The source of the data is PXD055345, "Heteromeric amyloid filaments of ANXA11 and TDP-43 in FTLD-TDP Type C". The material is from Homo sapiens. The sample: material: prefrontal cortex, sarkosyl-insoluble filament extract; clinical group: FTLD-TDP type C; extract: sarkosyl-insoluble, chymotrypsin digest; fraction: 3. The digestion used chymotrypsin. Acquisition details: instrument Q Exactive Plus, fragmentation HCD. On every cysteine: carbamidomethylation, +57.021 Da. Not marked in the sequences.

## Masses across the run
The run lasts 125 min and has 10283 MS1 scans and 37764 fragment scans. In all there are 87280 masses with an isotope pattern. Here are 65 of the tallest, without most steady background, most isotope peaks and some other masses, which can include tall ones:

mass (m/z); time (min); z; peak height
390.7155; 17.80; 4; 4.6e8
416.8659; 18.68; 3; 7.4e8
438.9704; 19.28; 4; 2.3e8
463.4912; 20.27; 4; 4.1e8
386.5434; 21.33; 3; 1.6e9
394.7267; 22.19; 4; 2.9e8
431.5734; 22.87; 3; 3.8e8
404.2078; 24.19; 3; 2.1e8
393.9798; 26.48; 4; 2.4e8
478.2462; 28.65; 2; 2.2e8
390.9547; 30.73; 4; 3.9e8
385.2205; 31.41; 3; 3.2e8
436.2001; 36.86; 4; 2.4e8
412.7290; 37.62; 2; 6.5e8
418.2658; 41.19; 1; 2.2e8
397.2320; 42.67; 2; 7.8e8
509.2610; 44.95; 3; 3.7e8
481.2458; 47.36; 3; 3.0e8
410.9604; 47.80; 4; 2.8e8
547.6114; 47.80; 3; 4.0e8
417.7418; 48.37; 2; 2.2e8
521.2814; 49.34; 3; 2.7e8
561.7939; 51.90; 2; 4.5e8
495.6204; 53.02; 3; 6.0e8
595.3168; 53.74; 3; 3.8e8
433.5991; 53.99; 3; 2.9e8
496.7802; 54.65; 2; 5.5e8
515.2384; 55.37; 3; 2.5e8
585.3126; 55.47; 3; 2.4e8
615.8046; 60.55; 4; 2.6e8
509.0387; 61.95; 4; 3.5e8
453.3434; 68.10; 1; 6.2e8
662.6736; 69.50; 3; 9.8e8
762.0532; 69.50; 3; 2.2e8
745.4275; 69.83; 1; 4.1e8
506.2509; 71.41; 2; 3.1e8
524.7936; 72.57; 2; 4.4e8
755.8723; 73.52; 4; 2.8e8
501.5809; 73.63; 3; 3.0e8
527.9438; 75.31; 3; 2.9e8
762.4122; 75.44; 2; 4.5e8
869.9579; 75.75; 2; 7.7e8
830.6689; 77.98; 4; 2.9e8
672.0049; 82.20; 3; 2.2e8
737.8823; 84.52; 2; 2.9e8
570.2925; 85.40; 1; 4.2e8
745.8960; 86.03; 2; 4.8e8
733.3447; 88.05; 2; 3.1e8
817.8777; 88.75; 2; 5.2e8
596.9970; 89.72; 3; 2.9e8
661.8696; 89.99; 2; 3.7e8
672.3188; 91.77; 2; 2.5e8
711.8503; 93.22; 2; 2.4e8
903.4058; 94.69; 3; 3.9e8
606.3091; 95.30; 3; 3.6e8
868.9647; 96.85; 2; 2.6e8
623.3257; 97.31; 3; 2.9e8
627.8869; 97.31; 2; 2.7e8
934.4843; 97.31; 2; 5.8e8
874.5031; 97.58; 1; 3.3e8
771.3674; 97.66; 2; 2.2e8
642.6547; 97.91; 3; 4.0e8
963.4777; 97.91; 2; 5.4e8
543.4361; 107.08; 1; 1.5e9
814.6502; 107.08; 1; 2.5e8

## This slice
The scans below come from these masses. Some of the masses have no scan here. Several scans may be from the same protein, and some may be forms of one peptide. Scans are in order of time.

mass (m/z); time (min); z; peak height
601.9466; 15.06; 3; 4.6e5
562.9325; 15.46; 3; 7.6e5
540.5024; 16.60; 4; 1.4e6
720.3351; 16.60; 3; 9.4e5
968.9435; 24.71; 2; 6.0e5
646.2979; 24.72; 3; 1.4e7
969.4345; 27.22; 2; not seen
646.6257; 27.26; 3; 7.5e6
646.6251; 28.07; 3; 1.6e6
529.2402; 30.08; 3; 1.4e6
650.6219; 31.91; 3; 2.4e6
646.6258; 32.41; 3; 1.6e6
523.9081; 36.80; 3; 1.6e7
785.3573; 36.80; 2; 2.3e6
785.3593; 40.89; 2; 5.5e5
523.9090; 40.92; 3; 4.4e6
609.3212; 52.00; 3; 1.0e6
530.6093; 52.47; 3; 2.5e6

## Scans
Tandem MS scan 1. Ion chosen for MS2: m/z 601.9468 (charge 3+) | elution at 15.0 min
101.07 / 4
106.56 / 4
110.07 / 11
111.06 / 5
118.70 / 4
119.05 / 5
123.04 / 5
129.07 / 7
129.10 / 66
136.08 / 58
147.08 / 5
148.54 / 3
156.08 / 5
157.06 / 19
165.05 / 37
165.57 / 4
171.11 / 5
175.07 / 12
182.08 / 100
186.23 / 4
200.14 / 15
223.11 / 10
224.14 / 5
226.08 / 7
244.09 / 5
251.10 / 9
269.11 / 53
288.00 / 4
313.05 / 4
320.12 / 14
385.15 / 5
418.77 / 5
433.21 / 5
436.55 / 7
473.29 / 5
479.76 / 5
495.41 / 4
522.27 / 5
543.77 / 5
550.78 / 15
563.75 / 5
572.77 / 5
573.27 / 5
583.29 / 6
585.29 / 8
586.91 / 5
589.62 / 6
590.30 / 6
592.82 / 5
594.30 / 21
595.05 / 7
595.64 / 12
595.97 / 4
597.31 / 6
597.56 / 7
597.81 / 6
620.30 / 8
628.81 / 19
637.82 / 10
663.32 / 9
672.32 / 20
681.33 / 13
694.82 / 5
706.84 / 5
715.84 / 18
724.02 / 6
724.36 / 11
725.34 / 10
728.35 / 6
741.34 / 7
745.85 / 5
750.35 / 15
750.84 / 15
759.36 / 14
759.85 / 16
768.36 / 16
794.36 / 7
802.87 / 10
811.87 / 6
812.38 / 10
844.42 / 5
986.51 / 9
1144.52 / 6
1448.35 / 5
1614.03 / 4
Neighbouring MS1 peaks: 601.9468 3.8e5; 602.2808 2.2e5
Candidate: AKPR(me)NQGGYGGSSSSSSY [medium]
From: Heterogeneous nuclear ribonucleoprotein A1 (HNRNPA1, P09651) (or a close relative), if the peptide is right
Fragment annotation:
| m/z | ion |
|---|---|
| 182.08 | y1 |
| 136.08 | immonium Y |
| 269.11 | y2 |
| 594.30 | b12(2+) |
| 672.32 | b14-H2O(2+) |
| 157.06 | SS-H2O internal |
| 628.81 | b13-H2O(2+) |
| 715.84 | b15-H2O(2+) |
| 759.85 | b16-NH3(2+) |
| 768.36 | b16(2+) |
| 200.14 | b2 |
| 550.78 | b11(2+) |
| 759.36 | b16-H2O(2+) |
| 681.33 | b14(2+) |
| 175.07 | SS internal |
| 812.38 | b17(2+) iso1 |
| 637.82 | b13(2+) |
| 802.87 | b17-H2O(2+) |
| 251.10 | y2-H2O |
| 986.51 | b9 |
| 585.29 | b12-H2O(2+) |
| 811.87 | b17(2+) |
| 147.08 | SS-CO internal |
| 522.27 | b10(2+) |
| 101.07 | immonium Q |

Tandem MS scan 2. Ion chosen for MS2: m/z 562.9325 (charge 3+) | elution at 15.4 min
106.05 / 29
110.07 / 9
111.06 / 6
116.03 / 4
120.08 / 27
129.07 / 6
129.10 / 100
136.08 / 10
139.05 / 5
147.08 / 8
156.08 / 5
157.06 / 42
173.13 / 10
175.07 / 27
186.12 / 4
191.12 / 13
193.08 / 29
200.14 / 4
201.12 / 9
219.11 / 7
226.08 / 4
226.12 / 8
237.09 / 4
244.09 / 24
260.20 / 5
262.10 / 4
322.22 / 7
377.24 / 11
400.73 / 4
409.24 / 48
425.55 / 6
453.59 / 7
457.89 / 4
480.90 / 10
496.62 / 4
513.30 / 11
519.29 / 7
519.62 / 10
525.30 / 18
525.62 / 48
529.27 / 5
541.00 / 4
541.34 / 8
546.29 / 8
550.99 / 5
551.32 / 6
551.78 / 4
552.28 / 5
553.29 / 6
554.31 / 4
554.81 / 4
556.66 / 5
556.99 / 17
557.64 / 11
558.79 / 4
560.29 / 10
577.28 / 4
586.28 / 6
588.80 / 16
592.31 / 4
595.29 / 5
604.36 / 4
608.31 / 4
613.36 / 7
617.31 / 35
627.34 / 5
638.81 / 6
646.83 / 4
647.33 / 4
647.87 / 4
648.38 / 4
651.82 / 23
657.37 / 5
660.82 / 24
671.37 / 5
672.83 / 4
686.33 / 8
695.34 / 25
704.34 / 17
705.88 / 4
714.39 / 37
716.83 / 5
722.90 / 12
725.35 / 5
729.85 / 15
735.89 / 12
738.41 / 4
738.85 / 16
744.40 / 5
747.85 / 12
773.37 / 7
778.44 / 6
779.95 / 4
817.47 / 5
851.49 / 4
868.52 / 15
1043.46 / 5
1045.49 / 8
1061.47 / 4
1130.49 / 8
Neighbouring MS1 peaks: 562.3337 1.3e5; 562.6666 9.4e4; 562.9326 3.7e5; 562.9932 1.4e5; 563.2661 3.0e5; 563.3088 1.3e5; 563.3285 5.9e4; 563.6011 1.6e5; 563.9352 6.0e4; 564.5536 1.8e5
Candidate: FAKPRNQGGYGGSSSSS [high]
From: Heterogeneous nuclear ribonucleoprotein A1 (HNRNPA1, P09651) (or a close relative)
Fragment annotation:
| m/z | ion |
|---|---|
| 617.31 | b12(2+) |
| 193.08 | y2 |
| 106.05 | y1 |
| 175.07 | y2-H2O |
| 120.08 | immonium F |
| 695.34 | b14-H2O(2+) |
| 660.82 | b13(2+) |
| 651.82 | b13-H2O(2+) |
| 704.34 | b14(2+) |
| 738.85 | b15-H2O(2+) |
| 588.80 | b11(2+) |
| 191.12 | a2 |
| 747.85 | b15(2+) |
| 560.29 | b10(2+) |
| 136.08 | immonium Y |
| 219.11 | b2 |
| 552.28 | b10-NH3(2+) iso1 |
| 551.78 | b10-NH3(2+) |
| 608.31 | b12-H2O(2+) |
| 262.10 | y3-H2O |

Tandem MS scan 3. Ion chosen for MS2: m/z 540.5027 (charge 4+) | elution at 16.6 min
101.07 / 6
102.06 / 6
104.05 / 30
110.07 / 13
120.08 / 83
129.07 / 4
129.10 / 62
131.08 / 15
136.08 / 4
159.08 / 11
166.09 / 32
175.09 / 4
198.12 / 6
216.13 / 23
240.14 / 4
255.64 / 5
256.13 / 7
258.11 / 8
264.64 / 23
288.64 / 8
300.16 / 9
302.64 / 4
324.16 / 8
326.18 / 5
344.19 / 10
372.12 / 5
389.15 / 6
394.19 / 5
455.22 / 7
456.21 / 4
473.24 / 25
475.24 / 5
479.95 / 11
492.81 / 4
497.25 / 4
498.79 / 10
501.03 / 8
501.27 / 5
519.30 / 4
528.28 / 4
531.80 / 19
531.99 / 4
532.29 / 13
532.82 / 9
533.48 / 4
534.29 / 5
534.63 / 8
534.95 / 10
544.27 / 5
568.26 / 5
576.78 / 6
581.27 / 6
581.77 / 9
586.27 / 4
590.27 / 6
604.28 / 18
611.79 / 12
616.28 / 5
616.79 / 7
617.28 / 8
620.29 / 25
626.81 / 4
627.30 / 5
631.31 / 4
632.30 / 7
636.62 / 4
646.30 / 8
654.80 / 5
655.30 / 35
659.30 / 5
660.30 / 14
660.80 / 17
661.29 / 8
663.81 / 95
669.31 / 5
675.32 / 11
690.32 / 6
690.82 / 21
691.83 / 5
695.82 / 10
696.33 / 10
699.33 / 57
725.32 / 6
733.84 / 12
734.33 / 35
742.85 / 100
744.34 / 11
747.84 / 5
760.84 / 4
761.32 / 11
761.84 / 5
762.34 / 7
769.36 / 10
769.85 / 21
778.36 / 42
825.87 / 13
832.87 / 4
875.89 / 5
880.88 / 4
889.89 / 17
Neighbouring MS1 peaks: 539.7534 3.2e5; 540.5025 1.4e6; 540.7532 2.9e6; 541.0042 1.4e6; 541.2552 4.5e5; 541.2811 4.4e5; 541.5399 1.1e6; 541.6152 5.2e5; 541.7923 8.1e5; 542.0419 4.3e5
Candidate: SKQEMASASSSQRGRSGSGNF [high]
From: Heterogeneous nuclear ribonucleoprotein A1 (HNRNPA1, P09651) (or a close relative)
Fragment annotation:
| m/z | ion |
|---|---|
| 742.85 | y15(2+) |
| 663.81 | y13(2+) |
| 120.08 | immonium F |
| 699.33 | y14(2+) |
| 778.36 | y16(2+) |
| 655.30 | y13-NH3(2+) |
| 734.33 | y15-NH3(2+) |
| 166.09 | y1 |
| 104.05 | immonium M |
| 620.29 | y12(2+) |
| 473.24 | b4 |
| 216.13 | b2 |
| 769.85 | y16-NH3(2+) |
| 690.82 | y14-NH3(2+) |
| 604.28 | b5 |
| 131.08 | AS-CO internal |
| 611.79 | y12-NH3(2+) |
| 733.84 | y15-H2O(2+) |
| 675.32 | b6 |
| 744.34 | b7-H2O |
| 159.08 | AS internal |
| 769.36 | y16-H2O(2+) |
| 344.19 | b3 |
| 258.11 | QE internal |
| 762.34 | b7 |
| 455.22 | b4-H2O |
| 102.06 | immonium E |
| 101.07 | immonium Q |
| 576.78 | y11(2+) |
| 198.12 | b2-H2O |
| 690.32 | y14-H2O(2+) |
| 389.15 | QEM internal |
| 568.26 | y11-NH3(2+) |
| 654.80 | y13-H2O(2+) |
| 326.18 | b3-H2O |
| 302.64 | b5(2+) |
| 586.27 | b5-H2O |
| 456.21 | b4-NH3 |

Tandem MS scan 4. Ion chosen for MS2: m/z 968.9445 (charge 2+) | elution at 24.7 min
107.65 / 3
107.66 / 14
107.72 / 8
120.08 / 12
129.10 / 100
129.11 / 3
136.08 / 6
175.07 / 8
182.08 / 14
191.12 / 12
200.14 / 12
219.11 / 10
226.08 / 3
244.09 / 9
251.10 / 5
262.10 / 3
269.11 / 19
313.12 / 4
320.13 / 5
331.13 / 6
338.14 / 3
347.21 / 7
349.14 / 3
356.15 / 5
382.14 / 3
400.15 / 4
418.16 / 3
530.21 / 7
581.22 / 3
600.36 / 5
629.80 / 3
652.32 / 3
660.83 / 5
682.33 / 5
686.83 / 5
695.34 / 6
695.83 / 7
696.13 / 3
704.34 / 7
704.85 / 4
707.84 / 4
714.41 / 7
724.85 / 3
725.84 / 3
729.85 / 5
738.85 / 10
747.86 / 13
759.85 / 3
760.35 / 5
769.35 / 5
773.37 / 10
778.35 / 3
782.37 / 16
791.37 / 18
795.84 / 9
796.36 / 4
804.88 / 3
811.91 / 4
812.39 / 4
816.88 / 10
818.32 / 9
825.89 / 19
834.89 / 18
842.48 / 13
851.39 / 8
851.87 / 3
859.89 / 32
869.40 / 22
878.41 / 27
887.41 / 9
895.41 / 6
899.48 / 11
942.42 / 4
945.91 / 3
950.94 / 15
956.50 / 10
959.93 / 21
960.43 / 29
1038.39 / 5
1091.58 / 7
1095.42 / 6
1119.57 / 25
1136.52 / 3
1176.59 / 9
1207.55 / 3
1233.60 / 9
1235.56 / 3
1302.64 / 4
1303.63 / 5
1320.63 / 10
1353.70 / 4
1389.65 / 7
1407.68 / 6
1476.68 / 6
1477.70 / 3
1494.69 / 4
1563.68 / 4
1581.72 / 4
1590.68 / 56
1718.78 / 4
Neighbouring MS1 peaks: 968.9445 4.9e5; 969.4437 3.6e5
Compared with scan 2, the neutral mass is about 250.10 Da heavier. Shared peaks include that scan's b2, b13(2+), b14(2+) and b15(2+). Shifted by that mass: that scan's y1 to 356.15 (y3 here).
Candidate: FAKPRNQGGYGGSSSSSSY [high]
From: Heterogeneous nuclear ribonucleoprotein A1 (HNRNPA1, P09651) (or a close relative)
Fragment annotation:
| m/z | ion |
|---|---|
| 1590.68 | y16 |
| 859.89 | y17(2+) |
| 960.43 | p-NH3(2+) |
| 878.41 | b18(2+) |
| 1119.57 | b10 |
| 869.40 | b18-H2O(2+) |
| 959.93 | p-H2O(2+) |
| 269.11 | y2 |
| 825.89 | b17-H2O(2+) |
| 834.89 | b17(2+) |
| 791.37 | b16(2+) |
| 782.37 | b16-H2O(2+) |
| 182.08 | y1 |
| 747.86 | b15(2+) |
| 191.12 | a2 |
| 120.08 | immonium F |
| 200.14 | AK internal |
| 899.48 | b8 |
| 956.50 | b9 |
| 738.85 | b15-H2O(2+) |
| 219.11 | b2 |
| 1320.63 | b13 |
| 1176.59 | b11 |
| 244.09 | SSS-H2O internal |
| 818.32 | y9 |
| 1233.60 | b12 |
| 795.84 | y16(2+) |
| 175.07 | SS internal |
| 704.34 | b14(2+) |
| 714.41 | b6 |
| 530.21 | y5 |
| 1091.58 | a10 |
| 347.21 | b3 |
| 1389.65 | b14-H2O |
| 695.83 | b14-NH3(2+) |
| 695.34 | b14-H2O(2+) |
| 1095.42 | y12 |
| 895.41 | y18(2+) |
| 136.08 | immonium Y |
| 1407.68 | b14 |
| 1303.63 | b13-NH3 |
| 660.83 | b13(2+) |
| 356.15 | y3 |
| 600.36 | b5 |
| 1038.39 | y11 |
| 251.10 | y2-H2O |
| 1718.78 | y17 |
| 1494.69 | b15 |
| 1302.64 | b13-H2O |
| 349.14 | SSSS internal |
| 262.10 | SSS internal |
| 338.14 | y3-H2O |
| 129.11 | immonium R |
| 652.32 | b13-NH3(2+) |

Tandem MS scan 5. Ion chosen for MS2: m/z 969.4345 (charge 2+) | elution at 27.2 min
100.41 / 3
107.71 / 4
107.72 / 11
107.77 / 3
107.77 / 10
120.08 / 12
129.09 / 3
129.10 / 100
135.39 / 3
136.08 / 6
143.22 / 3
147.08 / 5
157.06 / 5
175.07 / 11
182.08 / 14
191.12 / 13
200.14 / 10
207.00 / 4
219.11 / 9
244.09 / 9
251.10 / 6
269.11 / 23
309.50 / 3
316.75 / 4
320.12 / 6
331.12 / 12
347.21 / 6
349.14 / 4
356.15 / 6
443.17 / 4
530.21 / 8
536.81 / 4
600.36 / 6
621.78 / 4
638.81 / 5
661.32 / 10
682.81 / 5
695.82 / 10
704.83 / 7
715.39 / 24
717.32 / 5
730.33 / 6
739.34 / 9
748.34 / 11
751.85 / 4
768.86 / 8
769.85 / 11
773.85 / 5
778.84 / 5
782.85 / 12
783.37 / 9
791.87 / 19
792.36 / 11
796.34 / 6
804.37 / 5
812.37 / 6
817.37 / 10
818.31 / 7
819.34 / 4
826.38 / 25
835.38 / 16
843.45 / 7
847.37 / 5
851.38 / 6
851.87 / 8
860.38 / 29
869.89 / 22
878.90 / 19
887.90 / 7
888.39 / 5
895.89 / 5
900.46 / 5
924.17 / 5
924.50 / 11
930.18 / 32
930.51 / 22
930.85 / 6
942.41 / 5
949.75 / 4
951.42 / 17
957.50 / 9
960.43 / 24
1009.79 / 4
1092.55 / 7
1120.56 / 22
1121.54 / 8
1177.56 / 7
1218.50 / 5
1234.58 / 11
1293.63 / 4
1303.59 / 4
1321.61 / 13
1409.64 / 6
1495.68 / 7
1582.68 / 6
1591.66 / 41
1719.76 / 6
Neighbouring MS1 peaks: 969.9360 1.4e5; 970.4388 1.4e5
Relative to scan 4, the neutral mass is about 0.98 Da heavier. Recurring here: scan 4's b2, b3, b5, y1, y2, y3, y5 and y9. Shifted by that mass: that scan's b6 to 715.39, b8 to 900.46, b9 to 957.50, b10 to 1120.56, b11 to 1177.56.
Candidate: FAKPRN(deam)QGGYGGSSSSSSY [high]
From: Heterogeneous nuclear ribonucleoprotein A1 (HNRNPA1, P09651) (or a close relative)
Fragment annotation:
| m/z | ion |
|---|---|
| 1591.66 | y16 |
| 860.38 | y17(2+) |
| 826.38 | b17-H2O(2+) |
| 715.39 | b6 |
| 960.43 | p-H2O(2+) |
| 269.11 | y2 |
| 869.89 | b18-H2O(2+) |
| 1120.56 | b10 |
| 878.90 | b18(2+) |
| 791.87 | b16(2+) |
| 835.38 | b17(2+) |
| 182.08 | y1 |
| 191.12 | a2 |
| 1321.61 | b13 |
| 120.08 | immonium F |
| 782.85 | b16-H2O(2+) |
| 748.34 | b15(2+) |
| 175.07 | SS internal |
| 1234.58 | b12 |
| 661.32 | b13(2+) |
| 200.14 | AK internal |
| 695.82 | b14-H2O(2+) |
| 739.34 | b15-H2O(2+) |
| 219.11 | b2 |
| 244.09 | N(deam)Q internal |
| 783.37 | b16-NH3(2+) |
| 957.50 | b9 |
| 530.21 | y5 |
| 851.87 | y17-NH3(2+) |
| 704.83 | b14(2+) |
| 1177.56 | b11 |
| 1495.68 | b15 |
| 1092.55 | a10 |
| 818.31 | y9 |
| 843.45 | b7 |
| 347.21 | b3 |
| 136.08 | immonium Y |
| 796.34 | y16(2+) |
| 851.38 | y17-H2O(2+) |
| 356.15 | y3 |
| 251.10 | y2-H2O |
| 600.36 | b5 |
| 1719.76 | y17 |
| 900.46 | b8 |
| 895.89 | y18(2+) |
| 157.06 | SS-H2O internal |
| 147.08 | SS-CO internal |
| 443.17 | y4 |
| 1293.63 | a13 |
| 1303.59 | b13-H2O |
| 349.14 | SSSS internal |

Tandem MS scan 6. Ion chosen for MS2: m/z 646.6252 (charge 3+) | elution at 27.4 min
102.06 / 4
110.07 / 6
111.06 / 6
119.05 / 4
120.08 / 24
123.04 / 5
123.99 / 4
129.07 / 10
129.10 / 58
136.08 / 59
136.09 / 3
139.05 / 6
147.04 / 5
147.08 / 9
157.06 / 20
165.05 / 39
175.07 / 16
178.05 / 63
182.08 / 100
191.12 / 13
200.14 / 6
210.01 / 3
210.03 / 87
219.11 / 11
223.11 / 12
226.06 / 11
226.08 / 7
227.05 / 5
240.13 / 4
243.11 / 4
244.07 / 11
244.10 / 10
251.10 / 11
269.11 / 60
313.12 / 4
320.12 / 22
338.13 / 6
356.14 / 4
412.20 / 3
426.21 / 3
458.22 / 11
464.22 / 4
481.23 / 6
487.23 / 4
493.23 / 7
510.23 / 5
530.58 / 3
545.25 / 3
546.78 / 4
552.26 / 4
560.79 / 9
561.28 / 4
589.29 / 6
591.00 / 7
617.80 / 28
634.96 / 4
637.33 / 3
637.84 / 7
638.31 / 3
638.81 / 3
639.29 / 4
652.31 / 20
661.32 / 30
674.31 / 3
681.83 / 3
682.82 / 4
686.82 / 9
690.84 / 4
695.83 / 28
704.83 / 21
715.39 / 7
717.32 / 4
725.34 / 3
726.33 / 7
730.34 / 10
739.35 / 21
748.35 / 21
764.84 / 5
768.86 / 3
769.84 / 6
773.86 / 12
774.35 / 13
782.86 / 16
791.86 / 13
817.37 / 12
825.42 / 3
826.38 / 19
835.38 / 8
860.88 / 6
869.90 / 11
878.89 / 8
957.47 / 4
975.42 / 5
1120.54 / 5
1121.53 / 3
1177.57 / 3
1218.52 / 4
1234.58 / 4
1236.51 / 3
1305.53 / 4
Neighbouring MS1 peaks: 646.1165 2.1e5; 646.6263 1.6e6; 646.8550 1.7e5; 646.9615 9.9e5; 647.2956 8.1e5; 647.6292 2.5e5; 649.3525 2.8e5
Same neutral mass as scan 5, in a different charge state and at about the same time. The peaks in common include that scan's b14(2+), b15(2+), b16(2+), b17(2+), b18(2+), y1, y2 and y3.
Candidate: FAKPRN(deam)QGGYGGSSSSSSY [fairly high]
From: Heterogeneous nuclear ribonucleoprotein A1 (HNRNPA1, P09651) (or a close relative)
Fragment annotation:
| m/z | ion |
|---|---|
| 182.08 | y1 |
| 269.11 | y2 |
| 136.08 | immonium Y |
| 661.32 | b13(2+) |
| 617.80 | b12(2+) |
| 695.83 | b14-H2O(2+) |
| 120.08 | immonium F |
| 704.83 | b14(2+) |
| 739.35 | b15-H2O(2+) |
| 748.35 | b15(2+) |
| 157.06 | SS-H2O internal |
| 652.31 | b13-H2O(2+) |
| 826.38 | b17-H2O(2+) |
| 782.86 | b16-H2O(2+) |
| 175.07 | SS internal |
| 791.86 | b16(2+) |
| 191.12 | a2 |
| 869.90 | b18-H2O(2+) |
| 251.10 | y2-H2O |
| 219.11 | b2 |
| 560.79 | b10(2+) |
| 147.08 | SS-CO internal |
| 835.38 | b17(2+) |
| 878.89 | b18(2+) |
| 715.39 | b6 |
| 589.29 | b11(2+) |
| 200.14 | AK internal |
| 338.13 | y3-H2O |
| 1120.54 | b10 |
| 552.26 | b10-NH3(2+) |
| 356.14 | y3 |
| 1234.58 | b12 |
| 957.47 | b9 |
| 1177.57 | b11 |

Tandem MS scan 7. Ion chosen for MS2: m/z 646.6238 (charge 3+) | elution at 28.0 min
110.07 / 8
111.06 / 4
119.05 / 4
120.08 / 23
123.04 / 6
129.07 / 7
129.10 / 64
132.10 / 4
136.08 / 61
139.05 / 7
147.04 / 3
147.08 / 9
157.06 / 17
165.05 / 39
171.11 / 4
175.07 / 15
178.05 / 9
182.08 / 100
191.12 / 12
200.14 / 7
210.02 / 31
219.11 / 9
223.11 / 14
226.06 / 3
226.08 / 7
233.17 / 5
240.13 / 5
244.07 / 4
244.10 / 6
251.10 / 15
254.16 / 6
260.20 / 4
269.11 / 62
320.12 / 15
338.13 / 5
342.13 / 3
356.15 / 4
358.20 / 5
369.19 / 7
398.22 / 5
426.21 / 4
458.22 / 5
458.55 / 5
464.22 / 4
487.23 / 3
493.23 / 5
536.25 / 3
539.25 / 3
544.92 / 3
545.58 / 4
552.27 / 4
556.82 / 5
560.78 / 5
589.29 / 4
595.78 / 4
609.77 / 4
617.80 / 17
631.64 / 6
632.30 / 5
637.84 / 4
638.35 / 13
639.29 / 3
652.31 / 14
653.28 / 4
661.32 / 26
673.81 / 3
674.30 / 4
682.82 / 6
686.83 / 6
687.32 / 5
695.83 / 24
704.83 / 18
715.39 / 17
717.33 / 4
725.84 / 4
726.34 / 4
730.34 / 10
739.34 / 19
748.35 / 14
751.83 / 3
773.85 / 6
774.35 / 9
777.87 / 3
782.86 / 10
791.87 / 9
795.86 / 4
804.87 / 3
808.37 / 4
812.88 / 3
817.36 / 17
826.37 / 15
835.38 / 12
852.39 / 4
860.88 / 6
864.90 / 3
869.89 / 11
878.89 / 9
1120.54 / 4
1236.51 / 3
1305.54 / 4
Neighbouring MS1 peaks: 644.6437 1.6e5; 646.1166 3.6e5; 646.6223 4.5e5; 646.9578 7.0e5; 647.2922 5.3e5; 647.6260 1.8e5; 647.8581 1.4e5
Same precursor as scan 6. Shared peaks include scan 6's b14(2+), b15(2+), b16(2+), b17(2+), b18(2+), y1, y2 and y3.
Candidate: FAKPRN(deam)QGGYGGSSSSSSY [fairly high]
From: Heterogeneous nuclear ribonucleoprotein A1 (HNRNPA1, P09651) (or a close relative)
Fragment annotation:
| m/z | ion |
|---|---|
| 182.08 | y1 |
| 269.11 | y2 |
| 136.08 | immonium Y |
| 661.32 | b13(2+) |
| 695.83 | b14-H2O(2+) |
| 120.08 | immonium F |
| 739.34 | b15-H2O(2+) |
| 704.83 | b14(2+) |
| 617.80 | b12(2+) |
| 715.39 | b6 |
| 157.06 | SS-H2O internal |
| 175.07 | SS internal |
| 826.37 | b17-H2O(2+) |
| 251.10 | y2-H2O |
| 652.31 | b13-H2O(2+) |
| 748.35 | b15(2+) |
| 191.12 | a2 |
| 835.38 | b17(2+) |
| 869.89 | b18-H2O(2+) |
| 782.86 | b16-H2O(2+) |
| 147.08 | SS-CO internal |
| 878.89 | b18(2+) |
| 219.11 | b2 |
| 791.87 | b16(2+) |
| 200.14 | AK internal |
| 369.19 | PRN(deam) internal |
| 254.16 | PR internal |
| 358.20 | b6(2+) |
| 560.78 | b10(2+) |
| 338.13 | y3-H2O |
| 589.29 | b11(2+) |
| 356.15 | y3 |
| 1120.54 | b10 |
| 552.27 | b10-NH3(2+) |

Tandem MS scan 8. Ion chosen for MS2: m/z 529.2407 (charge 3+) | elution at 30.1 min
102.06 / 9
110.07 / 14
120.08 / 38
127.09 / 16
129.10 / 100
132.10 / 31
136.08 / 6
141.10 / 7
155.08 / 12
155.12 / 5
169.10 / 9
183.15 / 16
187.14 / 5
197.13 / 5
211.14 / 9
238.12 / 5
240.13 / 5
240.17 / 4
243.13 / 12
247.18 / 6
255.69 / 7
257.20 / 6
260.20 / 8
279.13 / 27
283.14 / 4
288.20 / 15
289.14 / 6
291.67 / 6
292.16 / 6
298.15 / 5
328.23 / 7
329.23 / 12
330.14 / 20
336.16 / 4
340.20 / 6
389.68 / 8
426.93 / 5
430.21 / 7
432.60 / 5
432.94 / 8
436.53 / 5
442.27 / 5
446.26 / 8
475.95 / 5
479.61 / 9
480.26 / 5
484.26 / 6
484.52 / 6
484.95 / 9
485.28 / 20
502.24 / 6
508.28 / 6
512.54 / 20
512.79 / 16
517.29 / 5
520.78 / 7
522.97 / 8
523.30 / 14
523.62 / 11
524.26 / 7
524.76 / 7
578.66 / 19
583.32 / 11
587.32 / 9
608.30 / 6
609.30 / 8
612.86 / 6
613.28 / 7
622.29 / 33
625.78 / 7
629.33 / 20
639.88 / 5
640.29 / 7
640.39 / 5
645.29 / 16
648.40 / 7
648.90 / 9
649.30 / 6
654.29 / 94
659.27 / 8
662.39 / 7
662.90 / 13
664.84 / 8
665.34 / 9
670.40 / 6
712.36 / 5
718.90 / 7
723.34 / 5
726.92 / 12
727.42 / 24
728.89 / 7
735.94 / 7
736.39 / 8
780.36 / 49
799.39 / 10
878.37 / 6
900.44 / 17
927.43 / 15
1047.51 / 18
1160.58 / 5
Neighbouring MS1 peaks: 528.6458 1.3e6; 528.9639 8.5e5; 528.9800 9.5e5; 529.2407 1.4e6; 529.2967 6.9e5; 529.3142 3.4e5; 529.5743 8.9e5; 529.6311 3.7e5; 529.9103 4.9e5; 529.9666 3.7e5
Candidate: GPM(ox)KGGN(deam)FGGRSSGPY [fairly high]
From: Heterogeneous nuclear ribonucleoprotein A1 (HNRNPA1, P09651) (or a close relative)
Fragment annotation:
| m/z | ion |
|---|---|
| 654.29 | b14(2+) |
| 780.36 | y8 |
| 120.08 | immonium F |
| 279.13 | y2 |
| 330.14 | b7(2+) |
| 645.29 | b14-H2O(2+) |
| 127.09 | a2 |
| 927.43 | y9 |
| 155.08 | b2 |
| 659.27 | b7 |
| 625.78 | b13(2+) |
| 430.21 | b4 |
| 649.30 | y6-NH3 |
| 136.08 | immonium Y |
| 723.34 | y7 |
| 238.12 | b3-CH4SO |
| 336.16 | y3 |

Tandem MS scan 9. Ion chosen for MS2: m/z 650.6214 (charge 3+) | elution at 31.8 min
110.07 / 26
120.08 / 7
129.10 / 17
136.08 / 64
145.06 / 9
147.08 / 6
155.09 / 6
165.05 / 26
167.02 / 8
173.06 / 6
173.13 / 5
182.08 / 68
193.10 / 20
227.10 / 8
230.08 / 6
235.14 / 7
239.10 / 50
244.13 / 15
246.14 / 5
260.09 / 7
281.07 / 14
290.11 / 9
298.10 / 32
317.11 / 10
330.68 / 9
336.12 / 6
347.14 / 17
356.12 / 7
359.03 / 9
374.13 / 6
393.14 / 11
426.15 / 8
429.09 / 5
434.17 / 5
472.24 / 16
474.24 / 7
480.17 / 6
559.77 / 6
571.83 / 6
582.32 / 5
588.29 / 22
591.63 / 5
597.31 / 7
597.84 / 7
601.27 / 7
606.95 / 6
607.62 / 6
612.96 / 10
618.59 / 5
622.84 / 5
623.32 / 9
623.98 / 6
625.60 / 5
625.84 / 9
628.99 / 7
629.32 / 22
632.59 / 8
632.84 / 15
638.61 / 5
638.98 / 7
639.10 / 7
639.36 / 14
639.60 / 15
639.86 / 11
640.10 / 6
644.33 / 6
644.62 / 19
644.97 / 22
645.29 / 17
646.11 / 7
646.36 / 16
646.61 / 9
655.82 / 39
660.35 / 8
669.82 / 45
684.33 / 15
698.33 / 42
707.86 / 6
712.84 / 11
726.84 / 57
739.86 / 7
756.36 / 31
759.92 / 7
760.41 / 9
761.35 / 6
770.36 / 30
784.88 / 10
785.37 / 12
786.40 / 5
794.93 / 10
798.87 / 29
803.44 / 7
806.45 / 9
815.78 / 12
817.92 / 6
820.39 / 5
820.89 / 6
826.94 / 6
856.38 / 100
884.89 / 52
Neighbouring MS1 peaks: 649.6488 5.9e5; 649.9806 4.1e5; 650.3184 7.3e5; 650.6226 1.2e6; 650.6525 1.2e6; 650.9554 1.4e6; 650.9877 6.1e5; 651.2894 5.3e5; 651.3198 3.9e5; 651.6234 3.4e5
Candidate: SGR(me2)GGFGGSRGGGGYGGSGDGY [low]; alternatively SGRGGFGGSR(me2)GGGGYGGSGDGY [low]
From: Heterogeneous nuclear ribonucleoprotein A1 (HNRNPA1, P09651) (or a close relative), if the peptide is right
Fragment annotation (top candidate):
| m/z | ion |
|---|---|
| 856.38 | b20(2+) |
| 182.08 | y1 |
| 136.08 | immonium Y |
| 726.84 | b17(2+) |
| 884.89 | b21(2+) |
| 239.10 | y2 |
| 669.82 | b15(2+) |
| 698.33 | b16(2+) |
| 770.36 | b18(2+) |
| 798.87 | b19(2+) |
| 588.29 | b14(2+) |
| 644.62 | p-H2O(3+) |
| 393.14 | y4-H2O |
| 317.11 | GSGD internal |
| 145.06 | b2 |
| 260.09 | SGD internal |
| 474.24 | b10(2+) |
| 120.08 | immonium F |
| 173.06 | GD internal |
| 559.77 | b13(2+) |
| 761.35 | b18-H2O(2+) |
| 230.08 | GDG internal |
| 336.12 | y3-H2O |
| 480.17 | y5-H2O |

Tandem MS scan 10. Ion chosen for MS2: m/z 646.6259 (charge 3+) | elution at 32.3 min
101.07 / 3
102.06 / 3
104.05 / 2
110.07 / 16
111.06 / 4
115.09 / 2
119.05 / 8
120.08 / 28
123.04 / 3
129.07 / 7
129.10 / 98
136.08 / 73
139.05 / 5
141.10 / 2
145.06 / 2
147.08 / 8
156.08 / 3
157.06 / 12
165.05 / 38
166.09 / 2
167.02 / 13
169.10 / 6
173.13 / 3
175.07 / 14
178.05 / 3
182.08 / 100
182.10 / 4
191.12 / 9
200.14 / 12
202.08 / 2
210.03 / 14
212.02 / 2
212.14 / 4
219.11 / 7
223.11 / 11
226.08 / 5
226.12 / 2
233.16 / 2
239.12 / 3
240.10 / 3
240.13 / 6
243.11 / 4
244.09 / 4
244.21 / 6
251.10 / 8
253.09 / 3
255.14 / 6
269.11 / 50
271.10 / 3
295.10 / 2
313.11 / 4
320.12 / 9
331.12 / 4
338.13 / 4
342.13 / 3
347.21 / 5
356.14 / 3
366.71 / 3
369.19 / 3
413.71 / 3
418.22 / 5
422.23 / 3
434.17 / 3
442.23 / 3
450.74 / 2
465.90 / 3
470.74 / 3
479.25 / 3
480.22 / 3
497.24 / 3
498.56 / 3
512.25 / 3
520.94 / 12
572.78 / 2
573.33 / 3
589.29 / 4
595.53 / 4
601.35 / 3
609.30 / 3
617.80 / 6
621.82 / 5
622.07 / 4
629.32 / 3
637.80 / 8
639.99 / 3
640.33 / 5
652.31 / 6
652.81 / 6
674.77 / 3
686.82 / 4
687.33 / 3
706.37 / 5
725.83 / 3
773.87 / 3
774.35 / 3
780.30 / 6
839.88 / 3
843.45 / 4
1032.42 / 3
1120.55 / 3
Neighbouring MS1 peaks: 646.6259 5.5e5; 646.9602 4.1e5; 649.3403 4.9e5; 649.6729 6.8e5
The same neutral mass as scan 5, in a different charge state, but 5 min later. The peaks in common include scan 5's b2, b3, b7, b10, y1, y2 and y3.
Candidate: FAKPRN(deam)QGGYGGSSSSSSY [medium]; alternatively FAKPRNQ(deam)GGYGGSSSSSSY [very low]
From: Heterogeneous nuclear ribonucleoprotein A1 (HNRNPA1, P09651) (or a close relative)
Fragment annotation (top candidate):
| m/z | ion |
|---|---|
| 182.08 | y1 |
| 136.08 | immonium Y |
| 269.11 | y2 |
| 120.08 | immonium F |
| 175.07 | SS internal |
| 200.14 | AK internal |
| 157.06 | SS-H2O internal |
| 191.12 | a2 |
| 251.10 | y2-H2O |
| 147.08 | SS-CO internal |
| 219.11 | b2 |
| 652.31 | b13-H2O(2+) |
| 652.81 | b13-NH3(2+) |
| 617.80 | b12(2+) |
| 347.21 | b3 |
| 589.29 | b11(2+) |
| 244.09 | N(deam)Q internal |
| 843.45 | b7 |
| 338.13 | y3-H2O |
| 243.11 | QGG internal |
| 422.23 | b7(2+) |
| 442.23 | b8-NH3(2+) |
| 497.24 | PRN(deam)Q internal |
| 1120.55 | b10 |
| 479.25 | b9(2+) |
| 369.19 | PRN(deam) internal |
| 413.71 | b7-NH3(2+) |
| 356.14 | y3 |
| 101.07 | immonium Q |
| 470.74 | b9-NH3(2+) |
| 145.06 | GS internal |
| 450.74 | b8(2+) |
| 202.08 | GGS internal |

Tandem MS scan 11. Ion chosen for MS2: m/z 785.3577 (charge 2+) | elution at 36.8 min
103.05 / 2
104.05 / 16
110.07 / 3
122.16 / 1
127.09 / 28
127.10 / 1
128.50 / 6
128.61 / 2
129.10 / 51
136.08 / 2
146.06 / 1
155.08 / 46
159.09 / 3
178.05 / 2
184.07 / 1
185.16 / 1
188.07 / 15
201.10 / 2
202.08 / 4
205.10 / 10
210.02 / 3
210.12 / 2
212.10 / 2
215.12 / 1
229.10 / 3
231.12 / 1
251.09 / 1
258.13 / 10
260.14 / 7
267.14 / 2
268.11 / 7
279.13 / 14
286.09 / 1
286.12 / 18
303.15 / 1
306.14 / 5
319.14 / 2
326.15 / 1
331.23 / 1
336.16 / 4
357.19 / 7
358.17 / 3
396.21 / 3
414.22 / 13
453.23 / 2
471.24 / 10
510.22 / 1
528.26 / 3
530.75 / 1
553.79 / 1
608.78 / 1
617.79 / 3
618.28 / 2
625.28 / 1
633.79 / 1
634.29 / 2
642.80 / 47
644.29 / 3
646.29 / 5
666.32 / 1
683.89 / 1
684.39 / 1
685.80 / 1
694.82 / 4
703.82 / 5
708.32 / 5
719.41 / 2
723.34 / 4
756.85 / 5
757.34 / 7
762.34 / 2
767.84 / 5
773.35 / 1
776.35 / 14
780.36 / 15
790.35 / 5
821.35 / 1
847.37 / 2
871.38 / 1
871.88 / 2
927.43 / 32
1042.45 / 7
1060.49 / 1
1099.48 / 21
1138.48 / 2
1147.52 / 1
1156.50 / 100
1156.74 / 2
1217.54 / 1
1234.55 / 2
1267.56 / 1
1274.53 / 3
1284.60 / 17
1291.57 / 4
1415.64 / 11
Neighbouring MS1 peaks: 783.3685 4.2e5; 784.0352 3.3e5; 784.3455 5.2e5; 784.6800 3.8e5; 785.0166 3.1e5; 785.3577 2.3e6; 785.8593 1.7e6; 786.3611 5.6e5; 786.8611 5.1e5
Against scan 8, the neutral mass is about 16.00 Da lighter. Recurring here: that scan's b2, y2, y3, y7, y8 and y9. Moved by the same mass, divided by the ion's charge: that scan's b4 to 414.22, b13(2+) to 617.79, b14(2+) to 646.29.
Candidate: GPMKGGN(deam)FGGRSSGPY [high]
From: Heterogeneous nuclear ribonucleoprotein A1 (HNRNPA1, P09651) (or a close relative)
Fragment annotation:
| m/z | ion |
|---|---|
| 1156.50 | y12 |
| 642.80 | y13(2+) |
| 155.08 | b2 |
| 927.43 | y9 |
| 127.09 | a2 |
| 1099.48 | y11 |
| 286.12 | b3 |
| 1284.60 | y13 |
| 104.05 | immonium M |
| 780.36 | y8 |
| 776.35 | p-H2O(2+) |
| 279.13 | y2 |
| 414.22 | b4 |
| 1415.64 | y14 |
| 258.13 | a3 |
| 471.24 | b5 |
| 205.10 | FG internal |
| 260.14 | MK internal |
| 268.11 | b3-H2O |
| 1042.45 | y10 |
| 357.19 | PMK internal |
| 646.29 | b14(2+) |
| 756.85 | y15(2+) |
| 708.32 | y14(2+) |
| 790.35 | b8 |
| 694.82 | b15(2+) |
| 1291.57 | b14 |
| 723.34 | y7 |
| 336.16 | y3 |
| 396.21 | b4-H2O |
| 617.79 | b13(2+) |
| 528.26 | b6 |
| 358.17 | KGGN(deam) internal |
| 229.10 | PM internal |
| 453.23 | b5-H2O |
| 201.10 | PM-CO internal |
| 1138.48 | y12-H2O |
| 634.29 | y13-NH3(2+) |
| 762.34 | y8-H2O |
| 1234.55 | b13 |
| 847.37 | b9 |
| 136.08 | immonium Y |
| 625.28 | b7-H2O |
| 633.79 | y13-H2O(2+) |
| 1217.54 | b13-NH3 |
| 666.32 | y6 |
| 1267.56 | y13-NH3 |
| 510.22 | y5 |
| 608.78 | b13-H2O(2+) |
| 1060.49 | b11 |
| 1147.52 | b12 |
| 530.75 | b11(2+) |

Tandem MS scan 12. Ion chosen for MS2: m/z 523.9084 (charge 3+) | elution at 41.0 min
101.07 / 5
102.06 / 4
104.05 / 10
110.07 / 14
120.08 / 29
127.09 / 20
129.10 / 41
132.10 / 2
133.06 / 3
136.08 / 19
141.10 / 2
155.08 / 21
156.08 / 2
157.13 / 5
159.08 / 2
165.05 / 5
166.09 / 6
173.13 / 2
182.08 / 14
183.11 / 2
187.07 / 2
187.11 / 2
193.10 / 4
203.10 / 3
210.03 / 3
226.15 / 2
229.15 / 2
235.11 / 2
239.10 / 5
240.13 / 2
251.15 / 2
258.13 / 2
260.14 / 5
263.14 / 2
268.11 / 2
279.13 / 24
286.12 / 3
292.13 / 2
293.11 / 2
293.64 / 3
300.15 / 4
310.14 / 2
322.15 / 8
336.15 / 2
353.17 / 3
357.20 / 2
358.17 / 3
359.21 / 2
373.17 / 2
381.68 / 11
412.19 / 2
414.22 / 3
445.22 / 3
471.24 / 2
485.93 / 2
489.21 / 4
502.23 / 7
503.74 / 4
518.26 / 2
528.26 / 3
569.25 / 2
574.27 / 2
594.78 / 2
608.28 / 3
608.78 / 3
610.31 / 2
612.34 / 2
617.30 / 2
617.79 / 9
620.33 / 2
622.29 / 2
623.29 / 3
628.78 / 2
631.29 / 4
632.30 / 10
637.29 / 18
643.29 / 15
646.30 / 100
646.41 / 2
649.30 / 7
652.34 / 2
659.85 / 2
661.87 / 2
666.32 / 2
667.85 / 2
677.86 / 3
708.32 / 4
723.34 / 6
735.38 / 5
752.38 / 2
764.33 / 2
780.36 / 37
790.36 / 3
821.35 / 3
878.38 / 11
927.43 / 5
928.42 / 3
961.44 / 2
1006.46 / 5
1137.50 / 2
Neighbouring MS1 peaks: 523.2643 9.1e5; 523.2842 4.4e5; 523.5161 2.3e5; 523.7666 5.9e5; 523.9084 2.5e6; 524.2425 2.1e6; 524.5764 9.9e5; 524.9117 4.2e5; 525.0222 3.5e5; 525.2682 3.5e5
The same neutral mass as scan 11, in a different charge state, but 4 min later. The peaks in common include scan 11's b14(2+), y2, y3, y6, y7, y8, y9 and y14(2+).
Candidate: GPMKGGN(deam)FGGRSSGPY [high]
From: Heterogeneous nuclear ribonucleoprotein A1 (HNRNPA1, P09651) (or a close relative)
Fragment annotation:
| m/z | ion |
|---|---|
| 646.30 | b14(2+) |
| 780.36 | y8 |
| 120.08 | immonium F |
| 279.13 | y2 |
| 155.08 | b2 |
| 127.09 | a2 |
| 136.08 | immonium Y |
| 637.29 | b14-H2O(2+) |
| 643.29 | b7 |
| 182.08 | y1 |
| 381.68 | y8-H2O(2+) |
| 104.05 | immonium M |
| 617.79 | b13(2+) |
| 322.15 | b7(2+) |
| 723.34 | y7 |
| 260.14 | MK internal |
| 927.43 | y9 |
| 708.32 | y14(2+) |
| 286.12 | b3 |
| 608.78 | b13-H2O(2+) |
| 414.22 | b4 |
| 528.26 | b6 |
| 353.17 | y7-H2O(2+) |
| 358.17 | KGGN(deam) internal |
| 790.36 | b8 |
| 336.15 | y3 |
| 258.13 | a3 |
| 471.24 | b5 |
| 574.27 | b12(2+) |
| 268.11 | b3-H2O |
| 666.32 | y6 |
| 357.20 | PMK internal |

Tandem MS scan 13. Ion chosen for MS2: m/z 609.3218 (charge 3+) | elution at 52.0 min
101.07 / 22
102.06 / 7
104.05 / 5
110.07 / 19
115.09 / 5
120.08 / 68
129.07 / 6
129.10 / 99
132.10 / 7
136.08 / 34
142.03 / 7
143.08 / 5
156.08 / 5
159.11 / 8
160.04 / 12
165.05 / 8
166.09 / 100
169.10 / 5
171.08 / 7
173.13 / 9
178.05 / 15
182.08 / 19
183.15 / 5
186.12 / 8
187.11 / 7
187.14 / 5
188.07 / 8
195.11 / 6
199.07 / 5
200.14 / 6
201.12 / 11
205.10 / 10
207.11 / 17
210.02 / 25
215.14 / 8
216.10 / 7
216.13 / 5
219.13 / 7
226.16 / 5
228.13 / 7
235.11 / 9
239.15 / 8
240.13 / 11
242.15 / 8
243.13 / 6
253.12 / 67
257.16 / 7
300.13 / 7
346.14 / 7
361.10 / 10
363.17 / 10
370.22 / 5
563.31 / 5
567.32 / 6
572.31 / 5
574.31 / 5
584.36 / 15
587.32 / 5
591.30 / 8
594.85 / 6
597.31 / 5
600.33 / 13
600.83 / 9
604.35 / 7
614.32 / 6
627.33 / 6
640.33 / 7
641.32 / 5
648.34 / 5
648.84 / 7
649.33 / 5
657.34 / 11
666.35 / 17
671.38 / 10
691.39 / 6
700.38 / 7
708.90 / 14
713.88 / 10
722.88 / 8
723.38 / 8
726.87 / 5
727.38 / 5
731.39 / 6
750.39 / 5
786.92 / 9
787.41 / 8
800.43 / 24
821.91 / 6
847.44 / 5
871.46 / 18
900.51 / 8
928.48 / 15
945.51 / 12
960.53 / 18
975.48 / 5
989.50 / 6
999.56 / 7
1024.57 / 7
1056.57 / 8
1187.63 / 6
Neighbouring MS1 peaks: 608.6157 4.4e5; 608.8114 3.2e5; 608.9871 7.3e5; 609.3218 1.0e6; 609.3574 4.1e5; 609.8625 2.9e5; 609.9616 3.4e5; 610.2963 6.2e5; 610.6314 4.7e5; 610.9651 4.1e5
Candidate: VNRTLSEAGKSTSIQSF isolated at M+1 [high]
From: Plastin-3 (PLS3, P13797)
Fragment annotation:
| m/z | ion |
|---|---|
| 166.09 | y1 |
| 120.08 | immonium F |
| 253.12 | y2 |
| 800.43 | b7 |
| 101.07 | immonium Q |
| 871.46 | b8 |
| 666.35 | b13(2+) |
| 584.36 | b5 |
| 928.48 | b9 |
| 657.34 | b13-H2O(2+) |
| 671.38 | b6 |
| 363.17 | y3-H2O |
| 713.88 | b14-H2O(2+) |
| 235.11 | y2-H2O |
| 786.92 | b15(2+) |
| 1056.57 | b10 |
| 722.88 | b14(2+) |
| 186.12 | a2 |
| 102.06 | immonium E |
| 257.16 | AGK internal |
| 567.32 | b5-NH3 |
| 614.32 | b12-NH3(2+) |
| 821.91 | b16-NH3(2+) |
| 563.31 | b11-H2O(2+) |
| 370.22 | b3 |
| 572.31 | b11(2+) |

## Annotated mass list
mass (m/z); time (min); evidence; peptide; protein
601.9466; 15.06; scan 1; AKPR(me)NQGGYGGSSSSSSY (uncertain); HNRNPA1 (or a close relative), if the peptide is right
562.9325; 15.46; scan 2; FAKPRNQGGYGGSSSSS; HNRNPA1 (or a close relative)
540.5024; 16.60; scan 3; SKQEMASASSSQRGRSGSGNF; HNRNPA1 (or a close relative)
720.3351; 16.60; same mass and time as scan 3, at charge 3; SKQEMASASSSQRGRSGSGNF; HNRNPA1 (or a close relative)
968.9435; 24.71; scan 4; FAKPRNQGGYGGSSSSSSY; HNRNPA1 (or a close relative)
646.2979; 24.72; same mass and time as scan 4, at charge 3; FAKPRNQGGYGGSSSSSSY; HNRNPA1 (or a close relative)
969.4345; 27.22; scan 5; FAKPRN(deam)QGGYGGSSSSSSY; HNRNPA1 (or a close relative)
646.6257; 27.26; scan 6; FAKPRN(deam)QGGYGGSSSSSSY; HNRNPA1 (or a close relative)
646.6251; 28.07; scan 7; FAKPRN(deam)QGGYGGSSSSSSY; HNRNPA1 (or a close relative)
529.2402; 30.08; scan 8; GPM(ox)KGGN(deam)FGGRSSGPY; HNRNPA1 (or a close relative)
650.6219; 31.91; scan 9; SGR(me2)GGFGGSRGGGGYGGSGDGY (only a guess); HNRNPA1 (or a close relative), if the peptide is right
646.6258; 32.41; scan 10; FAKPRN(deam)QGGYGGSSSSSSY (site uncertain); HNRNPA1 (or a close relative)
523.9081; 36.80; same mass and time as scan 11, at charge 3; GPMKGGN(deam)FGGRSSGPY; HNRNPA1 (or a close relative)
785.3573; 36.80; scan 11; GPMKGGN(deam)FGGRSSGPY; HNRNPA1 (or a close relative)
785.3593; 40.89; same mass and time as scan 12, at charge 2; GPMKGGN(deam)FGGRSSGPY; HNRNPA1 (or a close relative)
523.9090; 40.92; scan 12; GPMKGGN(deam)FGGRSSGPY; HNRNPA1 (or a close relative)
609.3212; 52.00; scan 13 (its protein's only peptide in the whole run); VNRTLSEAGKSTSIQSF isolated at M+1; PLS3 (rests on one peptide)
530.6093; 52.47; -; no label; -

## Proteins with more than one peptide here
- Scans 2, 3, 4, 5, 6, 7, 8, 10, 11 and 12: 4 peptides of Heterogeneous nuclear ribonucleoprotein A1 (HNRNPA1, P09651). These scans cover residues 182-202, 326-341 and 348-366 of its 372 residues. Each could also come from a close relative. Scans 1 and 9 may belong here too.